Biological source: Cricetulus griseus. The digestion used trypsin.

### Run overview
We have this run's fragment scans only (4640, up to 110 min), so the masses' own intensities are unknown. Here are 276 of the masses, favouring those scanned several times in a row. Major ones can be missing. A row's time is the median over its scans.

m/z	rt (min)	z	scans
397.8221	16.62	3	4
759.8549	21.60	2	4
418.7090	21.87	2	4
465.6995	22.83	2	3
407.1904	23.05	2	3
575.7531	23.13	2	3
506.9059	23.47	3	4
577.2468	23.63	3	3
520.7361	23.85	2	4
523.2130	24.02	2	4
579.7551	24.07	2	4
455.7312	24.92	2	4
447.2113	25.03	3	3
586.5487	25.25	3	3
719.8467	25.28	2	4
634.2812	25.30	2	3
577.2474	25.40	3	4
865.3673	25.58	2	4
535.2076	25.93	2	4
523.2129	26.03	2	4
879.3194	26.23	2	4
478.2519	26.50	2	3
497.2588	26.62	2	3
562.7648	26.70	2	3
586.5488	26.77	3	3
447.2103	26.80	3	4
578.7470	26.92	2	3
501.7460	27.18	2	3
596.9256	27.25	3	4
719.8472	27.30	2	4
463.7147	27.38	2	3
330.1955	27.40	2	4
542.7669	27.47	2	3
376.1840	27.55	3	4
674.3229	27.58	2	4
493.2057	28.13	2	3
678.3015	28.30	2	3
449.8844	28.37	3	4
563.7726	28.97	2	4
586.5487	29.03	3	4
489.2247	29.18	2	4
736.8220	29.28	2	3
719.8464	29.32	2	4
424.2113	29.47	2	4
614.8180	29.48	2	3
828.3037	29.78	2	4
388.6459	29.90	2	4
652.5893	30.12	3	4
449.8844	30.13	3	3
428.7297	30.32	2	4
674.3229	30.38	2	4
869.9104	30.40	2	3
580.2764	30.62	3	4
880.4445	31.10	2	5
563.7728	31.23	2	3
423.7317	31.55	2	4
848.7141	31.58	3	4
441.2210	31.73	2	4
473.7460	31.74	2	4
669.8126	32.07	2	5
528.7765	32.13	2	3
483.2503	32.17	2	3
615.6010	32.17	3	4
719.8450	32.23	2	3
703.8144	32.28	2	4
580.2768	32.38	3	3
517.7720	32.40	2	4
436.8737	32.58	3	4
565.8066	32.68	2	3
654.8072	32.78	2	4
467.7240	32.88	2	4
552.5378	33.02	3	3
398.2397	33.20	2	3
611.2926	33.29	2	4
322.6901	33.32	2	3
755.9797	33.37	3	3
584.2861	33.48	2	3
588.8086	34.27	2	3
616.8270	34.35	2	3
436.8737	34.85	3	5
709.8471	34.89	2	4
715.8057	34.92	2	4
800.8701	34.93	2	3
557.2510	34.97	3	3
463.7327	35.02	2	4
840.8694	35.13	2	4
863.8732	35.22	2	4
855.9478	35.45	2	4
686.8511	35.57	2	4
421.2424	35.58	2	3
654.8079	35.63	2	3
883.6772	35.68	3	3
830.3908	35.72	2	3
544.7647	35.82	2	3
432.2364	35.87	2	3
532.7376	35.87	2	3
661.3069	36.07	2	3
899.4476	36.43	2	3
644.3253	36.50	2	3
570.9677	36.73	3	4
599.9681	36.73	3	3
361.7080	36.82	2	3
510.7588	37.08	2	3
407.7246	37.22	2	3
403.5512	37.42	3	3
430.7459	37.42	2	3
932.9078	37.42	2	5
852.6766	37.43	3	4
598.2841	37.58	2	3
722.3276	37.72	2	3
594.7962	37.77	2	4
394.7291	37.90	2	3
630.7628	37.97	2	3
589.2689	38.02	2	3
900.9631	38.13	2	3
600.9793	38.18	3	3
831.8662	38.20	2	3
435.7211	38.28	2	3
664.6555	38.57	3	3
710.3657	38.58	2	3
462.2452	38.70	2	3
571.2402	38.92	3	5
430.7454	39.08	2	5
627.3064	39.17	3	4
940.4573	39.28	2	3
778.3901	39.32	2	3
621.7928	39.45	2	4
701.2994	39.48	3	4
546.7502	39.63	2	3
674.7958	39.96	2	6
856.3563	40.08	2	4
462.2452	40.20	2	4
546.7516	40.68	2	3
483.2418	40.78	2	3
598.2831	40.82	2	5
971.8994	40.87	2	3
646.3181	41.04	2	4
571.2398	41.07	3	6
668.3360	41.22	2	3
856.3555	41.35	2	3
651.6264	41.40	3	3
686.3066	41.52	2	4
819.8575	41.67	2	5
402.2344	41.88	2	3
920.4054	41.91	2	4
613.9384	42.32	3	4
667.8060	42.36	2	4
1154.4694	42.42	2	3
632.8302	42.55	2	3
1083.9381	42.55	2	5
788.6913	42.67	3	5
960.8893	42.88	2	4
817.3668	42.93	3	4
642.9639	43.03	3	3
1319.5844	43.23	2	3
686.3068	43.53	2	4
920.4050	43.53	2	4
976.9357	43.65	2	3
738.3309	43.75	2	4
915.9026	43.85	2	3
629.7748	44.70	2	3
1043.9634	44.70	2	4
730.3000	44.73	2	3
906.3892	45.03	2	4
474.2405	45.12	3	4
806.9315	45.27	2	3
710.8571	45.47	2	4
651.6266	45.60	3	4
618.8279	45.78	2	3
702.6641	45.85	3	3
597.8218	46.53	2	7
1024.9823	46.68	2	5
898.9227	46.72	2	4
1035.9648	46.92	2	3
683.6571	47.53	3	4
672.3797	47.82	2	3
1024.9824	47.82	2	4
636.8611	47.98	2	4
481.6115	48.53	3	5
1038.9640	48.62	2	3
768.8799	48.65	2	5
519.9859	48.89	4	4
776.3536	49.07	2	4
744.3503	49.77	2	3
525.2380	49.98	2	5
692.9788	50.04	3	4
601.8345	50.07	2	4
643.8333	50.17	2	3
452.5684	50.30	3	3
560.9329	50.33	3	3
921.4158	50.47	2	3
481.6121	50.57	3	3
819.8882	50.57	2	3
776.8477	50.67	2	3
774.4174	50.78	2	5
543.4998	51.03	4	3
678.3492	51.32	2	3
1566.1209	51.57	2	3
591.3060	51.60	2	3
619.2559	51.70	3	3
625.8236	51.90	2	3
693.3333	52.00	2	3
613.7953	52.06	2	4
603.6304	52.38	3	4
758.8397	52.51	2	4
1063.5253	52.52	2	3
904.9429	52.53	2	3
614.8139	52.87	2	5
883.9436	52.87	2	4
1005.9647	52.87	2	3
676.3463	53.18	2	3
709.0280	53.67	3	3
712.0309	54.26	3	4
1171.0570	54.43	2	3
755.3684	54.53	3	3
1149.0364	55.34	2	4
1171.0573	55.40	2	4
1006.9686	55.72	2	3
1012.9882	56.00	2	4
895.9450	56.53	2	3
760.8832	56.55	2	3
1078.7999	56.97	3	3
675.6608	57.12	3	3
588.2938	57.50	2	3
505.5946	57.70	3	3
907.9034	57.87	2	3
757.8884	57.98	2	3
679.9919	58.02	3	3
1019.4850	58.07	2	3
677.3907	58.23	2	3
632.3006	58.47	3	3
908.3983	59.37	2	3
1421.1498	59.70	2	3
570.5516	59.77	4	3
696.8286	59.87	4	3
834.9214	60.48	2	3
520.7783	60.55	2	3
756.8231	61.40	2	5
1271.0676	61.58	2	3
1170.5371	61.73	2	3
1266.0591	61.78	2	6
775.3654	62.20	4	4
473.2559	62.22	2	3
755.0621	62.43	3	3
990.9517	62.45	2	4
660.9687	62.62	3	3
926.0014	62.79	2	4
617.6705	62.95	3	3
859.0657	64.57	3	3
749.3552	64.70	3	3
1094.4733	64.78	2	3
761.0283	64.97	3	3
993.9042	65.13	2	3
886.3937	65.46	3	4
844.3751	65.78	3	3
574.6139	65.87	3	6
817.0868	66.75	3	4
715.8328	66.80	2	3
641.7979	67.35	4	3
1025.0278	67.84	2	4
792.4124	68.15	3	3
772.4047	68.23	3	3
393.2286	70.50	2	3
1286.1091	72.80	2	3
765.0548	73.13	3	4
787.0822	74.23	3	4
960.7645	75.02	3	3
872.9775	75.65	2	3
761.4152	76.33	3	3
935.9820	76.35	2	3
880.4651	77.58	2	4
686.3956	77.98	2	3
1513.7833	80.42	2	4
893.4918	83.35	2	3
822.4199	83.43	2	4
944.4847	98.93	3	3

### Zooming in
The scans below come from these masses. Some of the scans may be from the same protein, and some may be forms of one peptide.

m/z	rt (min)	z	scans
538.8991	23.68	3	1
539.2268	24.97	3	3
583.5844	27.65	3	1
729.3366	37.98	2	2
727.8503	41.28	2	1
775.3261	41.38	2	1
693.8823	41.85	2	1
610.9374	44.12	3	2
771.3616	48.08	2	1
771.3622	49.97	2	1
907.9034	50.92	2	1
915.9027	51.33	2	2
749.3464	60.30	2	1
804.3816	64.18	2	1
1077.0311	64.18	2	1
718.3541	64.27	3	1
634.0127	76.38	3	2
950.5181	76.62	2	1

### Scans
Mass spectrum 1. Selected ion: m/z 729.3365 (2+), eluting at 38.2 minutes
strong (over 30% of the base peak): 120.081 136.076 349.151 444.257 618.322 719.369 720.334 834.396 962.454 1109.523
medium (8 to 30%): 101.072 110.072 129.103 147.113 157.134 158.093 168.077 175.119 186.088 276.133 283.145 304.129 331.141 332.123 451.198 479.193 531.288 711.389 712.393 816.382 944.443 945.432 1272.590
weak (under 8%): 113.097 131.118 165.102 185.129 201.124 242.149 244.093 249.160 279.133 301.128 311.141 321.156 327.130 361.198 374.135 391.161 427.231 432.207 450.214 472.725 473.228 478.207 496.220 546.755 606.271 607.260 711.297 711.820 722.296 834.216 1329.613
Match: QGYFQN(+0.98)TSSPTAR
Confidence: 0.99
From: Lymphotoxin B receptor (Ltbr, G3GUL9)
Fragment matches:
a1: 101.072
imm F: 120.081
imm Y: 136.076
a2: 158.093
b2-H2O: 168.077
y1: 175.119
b2: 186.088
internal-QN(+0.98): 244.093
internal-FQ: 276.133
internal-YF-CO: 283.145
internal-YF: 311.141
a3: 321.156
b3-H2O: 331.141
b3-NH3: 332.123
b3: 349.151
internal-FQN(+0.98): 391.161
y4-NH3: 427.231
y4: 444.257
y9-H2O++: 472.725
b4-H2O: 478.207
b4-NH3: 479.193
b4: 496.220
y5: 531.288
y10-NH3++: 546.755
b5-H2O: 606.271
y6: 618.322
y7: 719.369
parent-H2O++: 720.334
y8-H2O: 816.382
y8: 834.396
y9-H2O: 944.443
y9-NH3: 945.432
y9: 962.454
y10: 1109.523
y11: 1272.590
y12: 1329.613

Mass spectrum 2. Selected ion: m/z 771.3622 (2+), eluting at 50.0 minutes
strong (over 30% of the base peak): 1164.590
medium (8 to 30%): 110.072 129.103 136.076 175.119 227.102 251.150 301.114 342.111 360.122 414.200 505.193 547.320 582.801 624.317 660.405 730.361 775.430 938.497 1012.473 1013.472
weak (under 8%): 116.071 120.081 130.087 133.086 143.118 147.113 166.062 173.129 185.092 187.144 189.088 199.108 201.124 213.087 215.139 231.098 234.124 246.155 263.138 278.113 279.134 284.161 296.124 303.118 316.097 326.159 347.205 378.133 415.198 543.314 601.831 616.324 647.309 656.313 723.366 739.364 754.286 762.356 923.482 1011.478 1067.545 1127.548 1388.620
Match: ETM(+15.99)PEYN(+0.98)LSITAR
Confidence: 0.99
From: Protocadherin gamma-C3 (LOC100753238, A0A8C2M398)
Fragment matches:
imm Y: 136.076
internal-LS-CO: 173.129
y1: 175.119
internal-IT-CO: 187.144
internal-PE-CO: 199.108
internal-LS: 201.124
b2-H2O: 213.087
internal-IT: 215.139
internal-PE: 227.102
b2: 231.098
y2: 246.155
y3: 347.205
b3-H2O: 360.122
b3: 378.133
internal-PEYN(+0.98): 505.193
y5: 547.320
y10++: 582.801
y11-CH4SO++: 624.317
y11-H2O++: 647.309
y11++: 656.313
y6: 660.405
parent-CH4SO++: 739.364
parent-H2O++: 762.356
y7: 775.430
y8: 938.497
y9: 1067.545
y10: 1164.590

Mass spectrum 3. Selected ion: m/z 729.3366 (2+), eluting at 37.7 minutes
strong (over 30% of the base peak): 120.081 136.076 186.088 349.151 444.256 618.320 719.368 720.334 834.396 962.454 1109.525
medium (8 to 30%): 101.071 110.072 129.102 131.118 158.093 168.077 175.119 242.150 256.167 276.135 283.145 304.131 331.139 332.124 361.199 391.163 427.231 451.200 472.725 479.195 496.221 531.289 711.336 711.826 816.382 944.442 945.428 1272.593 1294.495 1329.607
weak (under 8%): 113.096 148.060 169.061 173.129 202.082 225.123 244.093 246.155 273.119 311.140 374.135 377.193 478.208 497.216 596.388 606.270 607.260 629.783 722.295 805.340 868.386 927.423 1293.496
Same precursor as scan 1. The peaks in common include scan 1's y5, y6, y7, y8, y9, y10, y11 and y12.
Match: QGYFQN(+0.98)TSSPTAR
Confidence: 0.99
From: Lymphotoxin B receptor (Ltbr, G3GUL9)
Fragment matches:
a1: 101.071
imm F: 120.081
imm Y: 136.076
a2: 158.093
b2-H2O: 168.077
b2-NH3: 169.061
y1: 175.119
b2: 186.088
internal-QN(+0.98): 244.093
y2: 246.155
internal-FQ: 276.135
internal-YF-CO: 283.145
internal-YF: 311.140
b3-H2O: 331.139
b3-NH3: 332.124
b3: 349.151
internal-FQN(+0.98): 391.163
y4-NH3: 427.231
y4: 444.256
y9-H2O++: 472.725
b4-H2O: 478.208
b4-NH3: 479.195
b4: 496.221
y5: 531.289
b5-H2O: 606.270
y6: 618.320
y7: 719.368
parent-H2O++: 720.334
y8-H2O: 816.382
y8: 834.396
y9-H2O: 944.442
y9-NH3: 945.428
y9: 962.454
y10: 1109.525
y11: 1272.593
y12: 1329.607

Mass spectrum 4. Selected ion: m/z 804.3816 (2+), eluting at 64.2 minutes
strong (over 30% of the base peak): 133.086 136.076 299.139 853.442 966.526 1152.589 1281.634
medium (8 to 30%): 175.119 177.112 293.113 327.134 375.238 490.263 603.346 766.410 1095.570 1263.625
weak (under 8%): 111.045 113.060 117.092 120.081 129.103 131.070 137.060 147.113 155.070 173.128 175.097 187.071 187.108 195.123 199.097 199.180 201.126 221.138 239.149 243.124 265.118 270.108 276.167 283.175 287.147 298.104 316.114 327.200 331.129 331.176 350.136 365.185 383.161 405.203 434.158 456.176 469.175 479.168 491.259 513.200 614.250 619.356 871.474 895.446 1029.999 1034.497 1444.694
Match: YYEGELSYLN(+0.98)VTR
Confidence: 0.99
From: Cathepsin D (Ctsd, G3I4W7)
Fragment matches:
imm Y: 136.076
internal-LS-CO: 173.128
y1: 175.119
internal-EG: 187.071
internal-LS: 201.126
internal-YE-CO: 265.118
y2: 276.167
internal-YE: 293.113
internal-EGE-H2O: 298.104
a2: 299.139
internal-EGE: 316.114
b2: 327.134
internal-YEG: 350.136
y3: 375.238
b3: 456.176
y4: 490.263
b4: 513.200
y5: 603.346
y6: 766.410
y7: 853.442
y8: 966.526
y9: 1095.570
y10: 1152.589
y11-H2O: 1263.625
y11: 1281.634
y12: 1444.694

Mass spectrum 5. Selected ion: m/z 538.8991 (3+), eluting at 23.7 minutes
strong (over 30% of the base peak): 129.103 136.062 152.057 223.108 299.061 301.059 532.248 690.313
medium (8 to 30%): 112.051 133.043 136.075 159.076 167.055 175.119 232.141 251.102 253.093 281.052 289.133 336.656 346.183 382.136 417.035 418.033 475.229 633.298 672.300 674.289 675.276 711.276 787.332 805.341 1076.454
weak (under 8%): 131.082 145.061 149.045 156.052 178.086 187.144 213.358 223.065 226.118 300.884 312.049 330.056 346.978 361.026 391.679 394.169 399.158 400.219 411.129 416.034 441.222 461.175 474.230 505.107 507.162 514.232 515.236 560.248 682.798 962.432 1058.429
Match: SYC[+58.0055]KNGVN[+0.9840]GTGENGR
Confidence: 0.90
From: Integrin beta (Itgb1, G3HZ55)
Fragment matches:
internal-GT-CO: 131.082
imm Y: 136.075
internal-GT: 159.076
y1: 175.119
a2: 223.108
y2: 232.141
b2: 251.102
y7-H2O++: 336.656
y3: 346.183
y8-H2O++: 394.169
y4: 475.229
y5-H2O: 514.232
y5: 532.248
y6: 633.298
y7-H2O: 672.300
y13-NH3++: 674.289
y13++: 682.798
y7: 690.313
b6: 711.276
y8-H2O: 787.332
y8: 805.341

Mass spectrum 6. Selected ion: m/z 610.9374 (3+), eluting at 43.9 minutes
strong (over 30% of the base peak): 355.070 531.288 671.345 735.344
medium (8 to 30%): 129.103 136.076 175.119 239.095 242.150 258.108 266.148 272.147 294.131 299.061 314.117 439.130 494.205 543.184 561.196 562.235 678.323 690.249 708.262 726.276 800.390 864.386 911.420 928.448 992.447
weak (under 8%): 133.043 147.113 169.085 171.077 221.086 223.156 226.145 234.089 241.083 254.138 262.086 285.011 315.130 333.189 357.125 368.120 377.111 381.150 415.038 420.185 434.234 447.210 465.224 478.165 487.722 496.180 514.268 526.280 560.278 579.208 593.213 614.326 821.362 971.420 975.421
Match: C[+58.0055]TNTTFLQEGM[+15.9949]PTSAR
Confidence: 0.90
From: Integrin beta (Itgb1, G3HZ55)
Fragment matches:
y1: 175.119
internal-LQ: 242.150
internal-QE: 258.108
y5++: 266.148
internal-QEG: 315.130
y3: 333.189
b3: 377.111
y4: 434.234
b4: 478.165
y9-H2O++: 487.722
y5: 531.288
b5-H2O: 561.196
b5: 579.208
y6-CH4SO: 614.326
y7-CH4SO: 671.345
y6: 678.323
b6-H2O: 708.262
b6: 726.276
y7: 735.344
y8-CH4SO: 800.390
y8: 864.386
y9-CH4SO: 928.448
y9-NH3: 975.421
y9: 992.447

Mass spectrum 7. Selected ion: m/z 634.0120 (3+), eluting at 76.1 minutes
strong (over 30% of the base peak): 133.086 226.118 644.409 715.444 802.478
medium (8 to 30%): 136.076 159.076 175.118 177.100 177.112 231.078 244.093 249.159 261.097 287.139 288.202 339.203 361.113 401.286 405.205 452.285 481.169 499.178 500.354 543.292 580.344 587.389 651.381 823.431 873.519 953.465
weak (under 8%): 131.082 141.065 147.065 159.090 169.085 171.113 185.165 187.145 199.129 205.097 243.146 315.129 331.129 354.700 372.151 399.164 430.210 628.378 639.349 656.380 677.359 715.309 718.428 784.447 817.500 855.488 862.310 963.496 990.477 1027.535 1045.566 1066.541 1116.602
Match: GFPQILGAAGN(+0.98)ASAGSVLLR
Confidence: 0.95
From: Receptor-type tyrosine-protein phosphatase S (Ptprs, A0A9J7G003)
Fragment matches:
internal-AS-CO: 131.082
internal-AS-H2O: 141.065
internal-AS: 159.076
internal-LG: 171.113
y1: 175.118
a2: 177.100
b2: 205.097
internal-PQ: 226.118
internal-AGN(+0.98): 244.093
y2: 288.202
internal-AAGN(+0.98): 315.129
internal-PQI: 339.203
y3: 401.286
b4: 430.210
internal-PQIL: 452.285
y4: 500.354
b5: 543.292
internal-PQILGA: 580.344
y5: 587.389
a6: 628.378
b6-NH3: 639.349
y6: 644.409
b6: 656.380
y7: 715.444
b8: 784.447
y8: 802.478
b9: 855.488
y9: 873.519
b11: 1027.535
y11: 1045.566
y12: 1116.602

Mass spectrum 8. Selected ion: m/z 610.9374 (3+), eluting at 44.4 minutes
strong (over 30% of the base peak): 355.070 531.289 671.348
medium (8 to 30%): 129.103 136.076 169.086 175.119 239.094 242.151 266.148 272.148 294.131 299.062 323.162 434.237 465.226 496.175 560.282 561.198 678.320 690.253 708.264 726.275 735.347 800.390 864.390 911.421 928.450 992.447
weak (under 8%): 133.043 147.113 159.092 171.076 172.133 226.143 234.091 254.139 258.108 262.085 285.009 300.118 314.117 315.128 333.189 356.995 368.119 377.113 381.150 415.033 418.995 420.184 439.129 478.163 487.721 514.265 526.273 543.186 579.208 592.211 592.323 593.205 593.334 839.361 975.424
Same precursor as scan 6. The peaks in common include scan 6's y3, y4, y5, y5++, y6, y7, y8 and y9.
Match: C[+58.0055]TNTTFLQEGM[+15.9949]PTSAR
Confidence: 0.90
From: Integrin beta (Itgb1, G3HZ55)
Fragment matches:
y1: 175.119
y5++: 266.148
internal-QEG: 315.128
y3: 333.189
b3: 377.113
y4: 434.237
b4: 478.163
y9-H2O++: 487.721
y5-NH3: 514.265
y5: 531.289
b5-H2O: 561.198
b5: 579.208
y7-CH4SO: 671.348
y6: 678.320
b6-H2O: 708.264
b6: 726.275
y7: 735.347
y8-CH4SO: 800.390
b7: 839.361
y8: 864.390
y9-CH4SO: 928.450
y9-NH3: 975.424
y9: 992.447

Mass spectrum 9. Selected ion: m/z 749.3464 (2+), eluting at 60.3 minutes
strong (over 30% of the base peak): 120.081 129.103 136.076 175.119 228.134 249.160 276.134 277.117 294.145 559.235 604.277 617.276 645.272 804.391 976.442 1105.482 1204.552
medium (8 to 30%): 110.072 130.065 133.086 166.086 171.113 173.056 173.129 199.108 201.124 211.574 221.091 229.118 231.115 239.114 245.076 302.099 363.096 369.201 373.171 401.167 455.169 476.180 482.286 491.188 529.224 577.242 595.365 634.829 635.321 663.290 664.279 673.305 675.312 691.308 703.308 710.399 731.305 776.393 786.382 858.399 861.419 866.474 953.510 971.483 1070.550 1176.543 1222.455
Match: KC[+58.0055]SNISIGDEVQF
Confidence: 0.90
From: Integrin beta (Itgb1, G3HZ55)
Fragment matches:
imm F: 120.081
y1: 166.086
y2-H2O: 276.134
y2-NH3: 277.117
y2: 294.145
internal-GDE: 302.099
internal-C[+58.0055]SN: 363.096
internal-SIGD: 373.171
internal-GDEV: 401.167
internal-C[+58.0055]SNI: 476.180
b4: 491.188
b5: 604.277
b6: 691.308
a7: 776.393
b7-H2O: 786.382
b7: 804.391
b8: 861.419
b9: 976.442
b10: 1105.482
b11: 1204.552

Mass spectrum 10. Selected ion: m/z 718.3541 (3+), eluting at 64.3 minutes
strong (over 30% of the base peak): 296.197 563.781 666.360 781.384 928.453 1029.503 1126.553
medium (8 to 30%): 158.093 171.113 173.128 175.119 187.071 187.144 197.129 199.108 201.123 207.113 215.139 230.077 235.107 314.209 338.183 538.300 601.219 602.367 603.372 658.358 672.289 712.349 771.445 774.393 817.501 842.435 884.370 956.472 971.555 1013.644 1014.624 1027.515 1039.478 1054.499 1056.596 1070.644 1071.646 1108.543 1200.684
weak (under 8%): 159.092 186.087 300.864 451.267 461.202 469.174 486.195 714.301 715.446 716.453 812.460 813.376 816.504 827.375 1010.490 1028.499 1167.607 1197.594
Match: ITVLDANDNAPTFN(+0.98)QSLYR
Confidence: 0.99
From: Protocadherin gamma-C3 (LOC100753238, A0A8C2M398)
Fragment matches:
y1-NH3: 158.093
internal-PT-CO: 171.113
internal-TV-CO: 173.128
y1: 175.119
internal-AN: 186.087
internal-DA: 187.071
a2: 187.144
b2-H2O: 197.129
internal-PT: 199.108
internal-TV: 201.123
b2: 215.139
internal-ND: 230.077
b3-H2O: 296.197
b3: 314.209
y2: 338.183
y3: 451.267
internal-PTFN(+0.98): 461.202
y4: 538.300
y9++: 563.781
y5: 666.360
parent-H2O+++: 712.349
y6: 781.384
b8: 842.435
y7: 928.453
b9: 956.472
b10-NH3: 1010.490
b10: 1027.515
y8: 1029.503
y9-H2O: 1108.543
y9: 1126.553
y10: 1197.594

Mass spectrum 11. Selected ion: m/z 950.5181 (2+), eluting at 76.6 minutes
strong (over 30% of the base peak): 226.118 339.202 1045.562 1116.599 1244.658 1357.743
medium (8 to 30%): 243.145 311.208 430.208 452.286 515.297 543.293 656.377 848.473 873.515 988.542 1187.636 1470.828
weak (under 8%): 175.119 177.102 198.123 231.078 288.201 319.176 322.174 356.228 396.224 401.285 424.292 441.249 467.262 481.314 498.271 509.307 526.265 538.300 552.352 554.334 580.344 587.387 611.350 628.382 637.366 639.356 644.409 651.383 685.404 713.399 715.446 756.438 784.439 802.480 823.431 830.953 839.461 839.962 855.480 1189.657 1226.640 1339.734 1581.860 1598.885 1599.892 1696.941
The same neutral mass as scan 7, at another charge and at about the same time. The peaks in common include scan 7's y3, y5, y6, y7, y8, y9, y11 and y12.
Match: GFPQILGAAGN(+0.98)ASAGSVLLR
Confidence: 0.99
From: Receptor-type tyrosine-protein phosphatase S (Ptprs, A0A9J7G003)
Fragment matches:
y1: 175.119
a2: 177.102
internal-PQ-CO: 198.123
internal-PQ: 226.118
y2: 288.201
internal-PQI: 339.202
y3: 401.285
b4: 430.208
internal-PQIL: 452.286
internal-PQILG: 509.307
a5: 515.297
b5-NH3: 526.265
b5: 543.293
internal-PQILGA: 580.344
y5: 587.387
a6: 628.382
b6-NH3: 639.356
y6: 644.409
b6: 656.377
a7: 685.404
b7: 713.399
y7: 715.446
a8: 756.438
b8: 784.439
y8: 802.480
y18-H2O++: 839.461
y18-NH3++: 839.962
y18++: 848.473
b9: 855.480
y9: 873.515
y10: 988.542
y11: 1045.562
y12: 1116.599
y13: 1187.636
y14-H2O: 1226.640
y14: 1244.658
y15-H2O: 1339.734
y15: 1357.743
y16: 1470.828
y17-NH3: 1581.860
y17: 1598.885
y17 isotope: 1599.892

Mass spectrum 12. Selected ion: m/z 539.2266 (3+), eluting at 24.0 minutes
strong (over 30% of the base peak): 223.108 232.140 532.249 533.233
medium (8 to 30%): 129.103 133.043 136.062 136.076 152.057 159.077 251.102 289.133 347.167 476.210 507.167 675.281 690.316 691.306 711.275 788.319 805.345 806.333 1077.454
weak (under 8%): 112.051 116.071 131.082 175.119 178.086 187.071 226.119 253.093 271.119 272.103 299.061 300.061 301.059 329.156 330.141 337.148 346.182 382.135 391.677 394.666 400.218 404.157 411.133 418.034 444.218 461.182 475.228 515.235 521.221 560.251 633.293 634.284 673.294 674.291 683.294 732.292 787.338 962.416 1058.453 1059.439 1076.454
Compared with scan 5, this peptide measures about 0.98 Da heavier. Shared peaks include scan 5's b2, b6, y1 and y2. Shifted by that mass: scan 5's y3 to 347.167, y4 to 476.210, y5 to 533.233, y6 to 634.284, y7 to 691.306.
Match: SYC[+58.0055]KNGVN[+0.9840]GTGEN[+0.9840]GR
Confidence: 0.85
From: Integrin beta (Itgb1, G3HZ55)
Fragment matches:
internal-GT-CO: 131.082
imm Y: 136.076
internal-GT: 159.077
y1: 175.119
internal-GE: 187.071
a2: 223.108
y2: 232.140
b2: 251.102
y3-H2O: 329.156
y3-NH3: 330.141
y7-H2O++: 337.148
y3: 347.167
y8-H2O++: 394.666
internal-C[+58.0055]KN: 404.157
internal-C[+58.0055]KNG: 461.182
y4: 476.210
y5: 533.233
y6: 634.284
y7-H2O: 673.294
y13-H2O++: 674.291
y13++: 683.294
y7: 691.306
b6: 711.275
y8-H2O: 788.319
y8: 806.333
y10: 962.416
y11-H2O: 1058.453
y11-NH3: 1059.439
y11: 1076.454

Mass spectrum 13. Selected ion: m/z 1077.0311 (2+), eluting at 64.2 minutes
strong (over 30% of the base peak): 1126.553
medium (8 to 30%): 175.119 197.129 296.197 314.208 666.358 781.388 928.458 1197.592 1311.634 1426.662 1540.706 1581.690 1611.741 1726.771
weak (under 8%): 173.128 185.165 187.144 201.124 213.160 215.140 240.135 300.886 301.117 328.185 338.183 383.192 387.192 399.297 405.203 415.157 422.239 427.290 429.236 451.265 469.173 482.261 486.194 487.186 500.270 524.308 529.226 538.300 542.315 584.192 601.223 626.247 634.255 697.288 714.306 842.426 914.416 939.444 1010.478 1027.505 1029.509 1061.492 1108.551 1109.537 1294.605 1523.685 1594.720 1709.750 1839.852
The same neutral mass as scan 10, at another charge and at about the same time. Shared peaks include scan 10's y3, y4, y5, y6, y7, y8, y9 and y10.
Match: ITVLDANDNAPTFN(+0.98)QSLYR
Confidence: 0.99
From: Protocadherin gamma-C3 (LOC100753238, A0A8C2M398)
Fragment matches:
internal-TV-CO: 173.128
y1: 175.119
internal-VL-CO: 185.165
a2: 187.144
b2-H2O: 197.129
internal-TV: 201.124
internal-VL: 213.160
b2: 215.140
b3-H2O: 296.197
internal-DAN: 301.117
b3: 314.208
internal-VLD: 328.185
y2: 338.183
a4: 399.297
internal-ANDN: 415.157
b4: 427.290
internal-TVLD: 429.236
y3: 451.265
b5-H2O: 524.308
y4: 538.300
b5: 542.315
y5: 666.358
y6: 781.388
b8: 842.426
y7: 928.458
b9-NH3: 939.444
b10-NH3: 1010.478
b10: 1027.505
y8: 1029.509
y9-H2O: 1108.551
y9-NH3: 1109.537
y9: 1126.553
y10: 1197.592
y11-NH3: 1294.605
y11: 1311.634
y12: 1426.662
y13-NH3: 1523.685
y13: 1540.706
y14-NH3: 1594.720
y14: 1611.741
y15-NH3: 1709.750
y15: 1726.771
y16: 1839.852

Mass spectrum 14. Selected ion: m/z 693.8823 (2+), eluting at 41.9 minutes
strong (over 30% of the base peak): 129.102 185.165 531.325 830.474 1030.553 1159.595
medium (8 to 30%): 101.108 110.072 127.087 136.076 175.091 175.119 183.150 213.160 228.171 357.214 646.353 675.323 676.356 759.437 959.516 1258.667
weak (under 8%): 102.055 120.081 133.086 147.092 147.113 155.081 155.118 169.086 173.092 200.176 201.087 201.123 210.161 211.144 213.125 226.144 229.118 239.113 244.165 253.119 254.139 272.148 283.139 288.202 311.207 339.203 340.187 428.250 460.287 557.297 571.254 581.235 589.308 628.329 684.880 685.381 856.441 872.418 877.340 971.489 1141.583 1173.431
Match: KVEAEALN(+0.98)ATAIR
Confidence: 0.99
From: Receptor-type tyrosine-protein phosphatase S (Ptprs, A0A9J7G003)
Fragment matches:
a1: 101.108
imm E: 102.055
internal-AT-H2O: 155.081
internal-AT: 173.092
y1: 175.119
a2: 200.176
internal-EA: 201.087
internal-VE-CO: 201.123
b2-H2O: 210.161
b2-NH3: 211.144
b2: 228.171
internal-VE: 229.118
y2: 288.202
b3-H2O: 339.203
b3-NH3: 340.187
b3: 357.214
b4: 428.250
y4: 460.287
y5: 531.325
b5: 557.297
b6: 628.329
y6: 646.353
parent-H2O++: 684.880
y7: 759.437
y8: 830.474
b8: 856.441
y9: 959.516
y10: 1030.553
y11-H2O: 1141.583
y11: 1159.595
y12: 1258.667

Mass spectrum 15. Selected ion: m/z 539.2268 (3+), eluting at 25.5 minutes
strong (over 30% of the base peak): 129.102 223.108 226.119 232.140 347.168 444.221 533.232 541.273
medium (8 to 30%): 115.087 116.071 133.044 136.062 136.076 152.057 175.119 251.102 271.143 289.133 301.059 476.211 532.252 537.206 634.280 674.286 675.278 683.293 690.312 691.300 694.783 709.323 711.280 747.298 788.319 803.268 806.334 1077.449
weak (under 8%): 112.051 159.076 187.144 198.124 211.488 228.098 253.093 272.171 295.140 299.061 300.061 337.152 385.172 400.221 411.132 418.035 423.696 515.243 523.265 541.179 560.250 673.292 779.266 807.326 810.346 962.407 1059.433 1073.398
The same precursor as scan 12. Recurring here: scan 12's y2, y3, y4, y5, y6, y7, y8 and y13++.
Match: SYC[+58.0055]KNGVN[+0.9840]GTGEN[+0.9840]GR
Confidence: 0.90
From: Integrin beta (Itgb1, G3HZ55)
Fragment matches:
imm Y: 136.076
internal-GT: 159.076
y1: 175.119
a2: 223.108
y2: 232.140
b2: 251.102
y7-H2O++: 337.152
y3: 347.168
y4: 476.211
y5: 533.232
y6: 634.280
y7-H2O: 673.292
y13++: 683.293
y7: 691.300
b6: 711.280
y8-H2O: 788.319
y8: 806.334
b7: 810.346
y11-NH3: 1059.433

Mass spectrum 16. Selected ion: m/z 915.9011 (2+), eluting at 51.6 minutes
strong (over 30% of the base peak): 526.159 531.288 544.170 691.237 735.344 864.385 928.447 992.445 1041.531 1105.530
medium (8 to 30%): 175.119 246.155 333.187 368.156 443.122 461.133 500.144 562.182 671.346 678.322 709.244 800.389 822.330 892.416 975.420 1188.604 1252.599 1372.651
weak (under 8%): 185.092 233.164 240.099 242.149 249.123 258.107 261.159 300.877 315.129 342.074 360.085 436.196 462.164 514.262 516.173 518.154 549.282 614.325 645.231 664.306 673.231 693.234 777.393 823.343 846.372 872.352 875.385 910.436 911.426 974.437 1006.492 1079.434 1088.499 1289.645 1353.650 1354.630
The same neutral mass as scan 6, in a different charge state, but 8 min later. The peaks in common include scan 6's y1, y3, y5, y6, y7, y8 and y9.
Match: C[+58.0055]TNTTFLQEGM[+15.9949]PTSAR
Confidence: 0.90
From: Integrin beta (Itgb1, G3HZ55)
Fragment matches:
y1: 175.119
internal-FL-CO: 233.164
internal-QE-H2O: 240.099
internal-LQ: 242.149
y2: 246.155
internal-TF: 249.123
internal-QE: 258.107
internal-FL: 261.159
internal-QEG: 315.129
y3: 333.187
b3-NH3: 360.085
b4-NH3: 461.133
internal-QEGM[+15.9949]: 462.164
y5-NH3: 514.262
y5: 531.288
b5-NH3: 562.182
y6-CH4SO: 614.325
y7-CH4SO: 671.346
y6: 678.322
b6-NH3: 709.244
y7: 735.344
y8-CH4SO: 800.389
b7-NH3: 822.330
y8-H2O: 846.372
y8: 864.385
y9-CH4SO: 928.447
y9-H2O: 974.437
y9-NH3: 975.420
y9: 992.445
y10-CH4SO: 1041.531
b9-NH3: 1079.434
y10-NH3: 1088.499
y10: 1105.530
y11-CH4SO: 1188.604
y11: 1252.599
y12-CH4SO: 1289.645
y12: 1353.650

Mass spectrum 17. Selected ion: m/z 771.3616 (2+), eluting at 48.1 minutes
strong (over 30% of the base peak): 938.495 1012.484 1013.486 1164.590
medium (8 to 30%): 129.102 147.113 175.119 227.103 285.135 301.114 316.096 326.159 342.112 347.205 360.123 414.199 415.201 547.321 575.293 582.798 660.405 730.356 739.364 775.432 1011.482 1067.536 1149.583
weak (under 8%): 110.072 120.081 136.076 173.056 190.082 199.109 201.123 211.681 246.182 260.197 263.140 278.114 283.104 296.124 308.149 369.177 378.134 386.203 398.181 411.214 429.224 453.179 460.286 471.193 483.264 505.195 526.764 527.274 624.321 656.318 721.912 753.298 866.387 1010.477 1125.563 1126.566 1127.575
Same precursor as scan 2, but 2 min earlier. Recurring here: that scan's y5, y6, y7, y8, y9, y10, y10++ and y11++.
Match: ETM(+15.99)PEYN(+0.98)LSITAR
Confidence: 0.99
From: Protocadherin gamma-C3 (LOC100753238, A0A8C2M398)
Fragment matches:
imm Y: 136.076
y1: 175.119
y3: 347.205
b3-H2O: 360.123
b3: 378.134
y4: 460.286
internal-PEYN(+0.98): 505.195
y5: 547.321
y10++: 582.798
y11-CH4SO++: 624.321
y11++: 656.318
y6: 660.405
parent-CH4SO++: 739.364
y7: 775.432
y8: 938.495
y9: 1067.536
y10: 1164.590

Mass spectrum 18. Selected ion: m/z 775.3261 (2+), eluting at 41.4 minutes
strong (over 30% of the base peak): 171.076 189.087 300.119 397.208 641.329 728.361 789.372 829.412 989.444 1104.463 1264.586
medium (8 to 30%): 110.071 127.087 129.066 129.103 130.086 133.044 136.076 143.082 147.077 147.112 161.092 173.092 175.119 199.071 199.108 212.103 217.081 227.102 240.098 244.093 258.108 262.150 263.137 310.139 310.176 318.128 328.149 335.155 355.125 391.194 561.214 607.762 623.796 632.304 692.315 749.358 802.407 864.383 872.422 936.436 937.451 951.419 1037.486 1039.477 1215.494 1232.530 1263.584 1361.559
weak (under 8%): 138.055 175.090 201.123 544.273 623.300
Match: TSEQNC[+58.0055]TSPFSYK
Confidence: 0.90
From: Integrin beta (Itgb1, G3HZ55)
Fragment matches:
y1-H2O: 129.103
y1-NH3: 130.086
imm Y: 136.076
y1: 147.112
a2: 161.092
b2-H2O: 171.076
b2: 189.087
internal-SE-H2O: 199.071
internal-SE: 217.081
internal-EQ-H2O: 240.098
internal-EQ: 258.108
b3-H2O: 300.119
y2: 310.176
b3: 318.128
y3: 397.208
y4: 544.273
y10-H2O++: 607.762
y5: 641.329
y6: 728.361
y7: 829.412
y9: 1104.463
y10-NH3: 1215.494
y10: 1232.530
y11: 1361.559

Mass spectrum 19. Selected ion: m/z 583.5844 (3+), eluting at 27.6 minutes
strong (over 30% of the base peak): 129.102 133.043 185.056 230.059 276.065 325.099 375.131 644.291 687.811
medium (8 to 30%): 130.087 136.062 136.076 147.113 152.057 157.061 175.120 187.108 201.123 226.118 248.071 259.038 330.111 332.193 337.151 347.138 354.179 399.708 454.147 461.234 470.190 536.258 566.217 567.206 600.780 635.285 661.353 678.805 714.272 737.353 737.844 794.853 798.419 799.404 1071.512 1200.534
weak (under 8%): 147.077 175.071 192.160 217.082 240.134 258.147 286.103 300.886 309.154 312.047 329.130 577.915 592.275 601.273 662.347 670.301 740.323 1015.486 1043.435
Match: C[+58.0055]NVSSEGSEHSLEGQK
Confidence: 0.90
From: Receptor-type tyrosine-protein phosphatase zeta (Ptprz1, A0A8C2MQ28)
Fragment matches:
y1-H2O: 129.102
y1-NH3: 130.087
internal-SS-CO: 147.077
y1: 147.113
internal-SS-H2O: 157.061
internal-SS: 175.071
internal-VS: 187.108
internal-SL: 201.123
internal-SE: 217.082
a2: 248.071
y2-NH3: 258.147
b2-NH3: 259.038
b2: 276.065
y3: 332.193
a3: 347.138
b3: 375.131
y7++: 399.708
y4: 461.234
y10++: 536.258
parent-NH3+++: 577.915
y11-NH3++: 592.275
y11++: 600.780
y12-H2O++: 635.285
y12++: 644.291
y6: 661.353
y13-H2O++: 678.805
y13++: 687.811
y14++: 737.353
y7: 798.419
y10: 1071.512
y11: 1200.534

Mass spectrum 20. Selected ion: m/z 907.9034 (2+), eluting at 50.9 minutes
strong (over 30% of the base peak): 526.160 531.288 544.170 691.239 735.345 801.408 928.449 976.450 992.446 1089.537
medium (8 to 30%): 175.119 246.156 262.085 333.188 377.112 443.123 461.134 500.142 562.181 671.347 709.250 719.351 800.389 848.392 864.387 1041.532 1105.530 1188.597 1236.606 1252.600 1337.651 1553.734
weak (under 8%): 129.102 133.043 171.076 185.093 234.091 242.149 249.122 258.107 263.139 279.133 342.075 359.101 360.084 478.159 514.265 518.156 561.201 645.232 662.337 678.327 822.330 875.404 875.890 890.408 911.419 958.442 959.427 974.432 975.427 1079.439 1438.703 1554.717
Relative to scan 16, this peptide measures about 16.00 Da lighter. Shared peaks include scan 16's y1, y2, y3 and y5. Moved by the same mass: scan 16's y7 to 719.351, y8 to 848.392, y9 to 976.450, y10 to 1089.537, y11 to 1236.606.
Match: C[+58.0055]TNTTFLQEGMPTSAR
Confidence: 0.90
From: Integrin beta (Itgb1, G3HZ55)
Fragment matches:
y1: 175.119
y2: 246.156
y3: 333.188
b3-H2O: 359.101
b3-NH3: 360.084
b3: 377.112
b4-NH3: 461.134
b4: 478.159
y5-NH3: 514.265
y5: 531.288
b5-H2O: 561.201
b5-NH3: 562.181
b6-NH3: 709.250
y7: 719.351
b7-NH3: 822.330
y8: 848.392
y9-H2O: 958.442
y9-NH3: 959.427
y9: 976.450
b9-NH3: 1079.439
y10: 1089.537
y11: 1236.606
y12: 1337.651
y13: 1438.703

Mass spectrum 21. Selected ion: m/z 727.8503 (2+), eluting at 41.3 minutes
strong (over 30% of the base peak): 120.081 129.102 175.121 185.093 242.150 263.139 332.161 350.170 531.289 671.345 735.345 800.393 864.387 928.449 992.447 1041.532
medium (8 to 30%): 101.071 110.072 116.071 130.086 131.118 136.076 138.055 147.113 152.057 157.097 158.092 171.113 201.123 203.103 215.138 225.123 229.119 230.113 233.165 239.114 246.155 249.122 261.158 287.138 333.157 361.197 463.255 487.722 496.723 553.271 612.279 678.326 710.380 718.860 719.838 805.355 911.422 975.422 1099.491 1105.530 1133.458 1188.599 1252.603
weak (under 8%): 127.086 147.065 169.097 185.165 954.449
Relative to scan 16, the neutral mass is about 376.10 Da lighter. Shared peaks include scan 16's y2, y5, y6, y7, y8, y9, y10 and y11.
Match: TTFLQEGM(+15.99)PTSAR
Confidence: 0.99
From: Integrin beta (Itgb1, G3HZ55)
Fragment matches:
imm Q: 101.071
imm F: 120.081
y1-NH3: 158.092
y1: 175.121
b2-H2O: 185.093
b2: 203.103
internal-FL-CO: 233.165
internal-LQ: 242.150
y2: 246.155
internal-TF: 249.122
internal-FL: 261.158
b3-H2O: 332.161
b3: 350.170
b4: 463.255
y9-H2O++: 487.722
y9++: 496.723
y5: 531.289
y10++: 553.271
y7-CH4SO: 671.345
y6: 678.326
y7: 735.345
y8-CH4SO: 800.393
y8: 864.387
y9-CH4SO: 928.449
y9-NH3: 975.422
y9: 992.447
y10-CH4SO: 1041.532
y10: 1105.530
y11-CH4SO: 1188.599
y11: 1252.603

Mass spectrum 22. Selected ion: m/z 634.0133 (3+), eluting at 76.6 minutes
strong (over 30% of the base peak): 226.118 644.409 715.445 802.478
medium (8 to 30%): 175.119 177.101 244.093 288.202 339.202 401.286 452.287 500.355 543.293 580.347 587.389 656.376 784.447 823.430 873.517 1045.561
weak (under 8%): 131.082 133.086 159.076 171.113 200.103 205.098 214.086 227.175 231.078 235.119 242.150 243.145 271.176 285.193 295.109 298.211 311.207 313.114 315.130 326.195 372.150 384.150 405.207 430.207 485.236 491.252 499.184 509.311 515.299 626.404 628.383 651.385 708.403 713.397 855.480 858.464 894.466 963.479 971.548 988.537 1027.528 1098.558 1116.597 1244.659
Same neutral mass as scan 11, in a different charge state and at about the same time. Recurring here: that scan's y6, y7, y8, y9, y10, y11, y12 and y14.
Match: GFPQILGAAGN(+0.98)ASAGSVLLR
Confidence: 0.99
From: Receptor-type tyrosine-protein phosphatase S (Ptprs, A0A9J7G003)
Fragment matches:
internal-AS-CO: 131.082
internal-AS: 159.076
internal-LG: 171.113
y1: 175.119
a2: 177.101
internal-GAA: 200.103
b2: 205.098
internal-PQ: 226.118
internal-IL: 227.175
internal-QI: 242.150
internal-AGN(+0.98): 244.093
y2-NH3: 271.176
y5-H2O++: 285.193
y2: 288.202
internal-AAGN(+0.98): 315.130
internal-PQI: 339.202
y3: 401.286
b4: 430.207
internal-PQIL: 452.287
y4: 500.355
internal-PQILG: 509.311
a5: 515.299
b5: 543.293
internal-PQILGA: 580.347
y5: 587.389
y6-H2O: 626.404
a6: 628.383
y6: 644.409
b6: 656.376
b7: 713.397
y7: 715.445
y8: 802.478
b9: 855.480
y9: 873.517
y10: 988.537
b11: 1027.528
y11: 1045.561
b12: 1098.558
y12: 1116.597
y14: 1244.659

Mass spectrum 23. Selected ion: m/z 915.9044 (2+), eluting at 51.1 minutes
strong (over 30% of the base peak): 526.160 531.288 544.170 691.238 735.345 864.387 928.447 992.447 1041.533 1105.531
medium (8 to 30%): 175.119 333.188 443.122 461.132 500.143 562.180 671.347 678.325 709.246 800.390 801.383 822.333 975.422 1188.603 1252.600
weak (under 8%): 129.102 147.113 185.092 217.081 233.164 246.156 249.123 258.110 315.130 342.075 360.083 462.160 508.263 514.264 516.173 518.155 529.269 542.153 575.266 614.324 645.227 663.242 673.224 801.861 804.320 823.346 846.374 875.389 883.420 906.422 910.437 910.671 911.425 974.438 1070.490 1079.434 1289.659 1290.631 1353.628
Same neutral mass as scan 6, in a different charge state, but 7 min later. Shared peaks include scan 6's y1, y3, y5, y6, y7, y8 and y9.
Match: C[+58.0055]TNTTFLQEGM[+15.9949]PTSAR
Confidence: 0.90
From: Integrin beta (Itgb1, G3HZ55)
Fragment matches:
y1: 175.119
y2: 246.156
internal-TF: 249.123
internal-QE: 258.110
internal-QEG: 315.130
y3: 333.188
b3-NH3: 360.083
b4-NH3: 461.132
y5-NH3: 514.264
y5: 531.288
b5-NH3: 562.180
y6-CH4SO: 614.324
y7-CH4SO: 671.347
y6: 678.325
b6-NH3: 709.246
y7: 735.345
y8-CH4SO: 800.390
b7-NH3: 822.333
y8-H2O: 846.374
y8: 864.387
y9-CH4SO: 928.447
y9-H2O: 974.438
y9-NH3: 975.422
y9: 992.447
y10-CH4SO: 1041.533
b9-NH3: 1079.434
y10: 1105.531
y11-CH4SO: 1188.603
y11: 1252.600

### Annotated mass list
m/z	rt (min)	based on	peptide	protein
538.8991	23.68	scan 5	SYC[+58.0055]KNGVN[+0.9840]GTGENGR	Itgb1
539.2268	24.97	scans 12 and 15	SYC[+58.0055]KNGVN[+0.9840]GTGEN[+0.9840]GR	Itgb1
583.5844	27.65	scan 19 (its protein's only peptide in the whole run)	C[+58.0055]NVSSEGSEHSLEGQK	Ptprz1 (rests on one peptide)
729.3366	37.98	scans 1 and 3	QGYFQN(+0.98)TSSPTAR	Ltbr
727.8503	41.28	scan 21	TTFLQEGM(+15.99)PTSAR	Itgb1
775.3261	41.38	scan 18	TSEQNC[+58.0055]TSPFSYK	Itgb1
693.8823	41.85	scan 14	KVEAEALN(+0.98)ATAIR	Ptprs
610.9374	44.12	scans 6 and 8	C[+58.0055]TNTTFLQEGM[+15.9949]PTSAR	Itgb1
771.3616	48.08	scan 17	ETM(+15.99)PEYN(+0.98)LSITAR	Protocadherin gamma-C3 (A0A8C2M398)
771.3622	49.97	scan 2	ETM(+15.99)PEYN(+0.98)LSITAR	Protocadherin gamma-C3 (A0A8C2M398)
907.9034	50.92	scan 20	C[+58.0055]TNTTFLQEGMPTSAR	Itgb1
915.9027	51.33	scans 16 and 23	C[+58.0055]TNTTFLQEGM[+15.9949]PTSAR	Itgb1
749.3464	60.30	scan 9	KC[+58.0055]SNISIGDEVQF	Itgb1
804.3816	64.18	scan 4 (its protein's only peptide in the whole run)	YYEGELSYLN(+0.98)VTR	Ctsd (rests on one peptide)
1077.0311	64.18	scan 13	ITVLDANDNAPTFN(+0.98)QSLYR	Protocadherin gamma-C3 (A0A8C2M398)
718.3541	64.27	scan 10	ITVLDANDNAPTFN(+0.98)QSLYR	Protocadherin gamma-C3 (A0A8C2M398)
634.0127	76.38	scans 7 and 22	GFPQILGAAGN(+0.98)ASAGSVLLR	Ptprs
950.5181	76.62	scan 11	GFPQILGAAGN(+0.98)ASAGSVLLR	Ptprs

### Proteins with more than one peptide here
- Scans 2, 10, 13 and 17: 2 peptides of Protocadherin gamma-C3 (LOC100753238, A0A8C2M398). These scans cover residues 232-250 and 418-430 of its 934 residues.
- Scans 5, 6, 8, 9, 12, 15, 16, 18, 20, 21 and 23: 5 peptides of Integrin beta (Itgb1, G3HZ55). These scans cover residues 48-63, 208-220 and 399-426 of its 798 residues.
- Scans 7, 11, 14 and 22: 2 peptides of Receptor-type tyrosine-protein phosphatase S (Ptprs, A0A9J7G003). These scans cover residues 713-725 and 906-925 of its 1920 residues.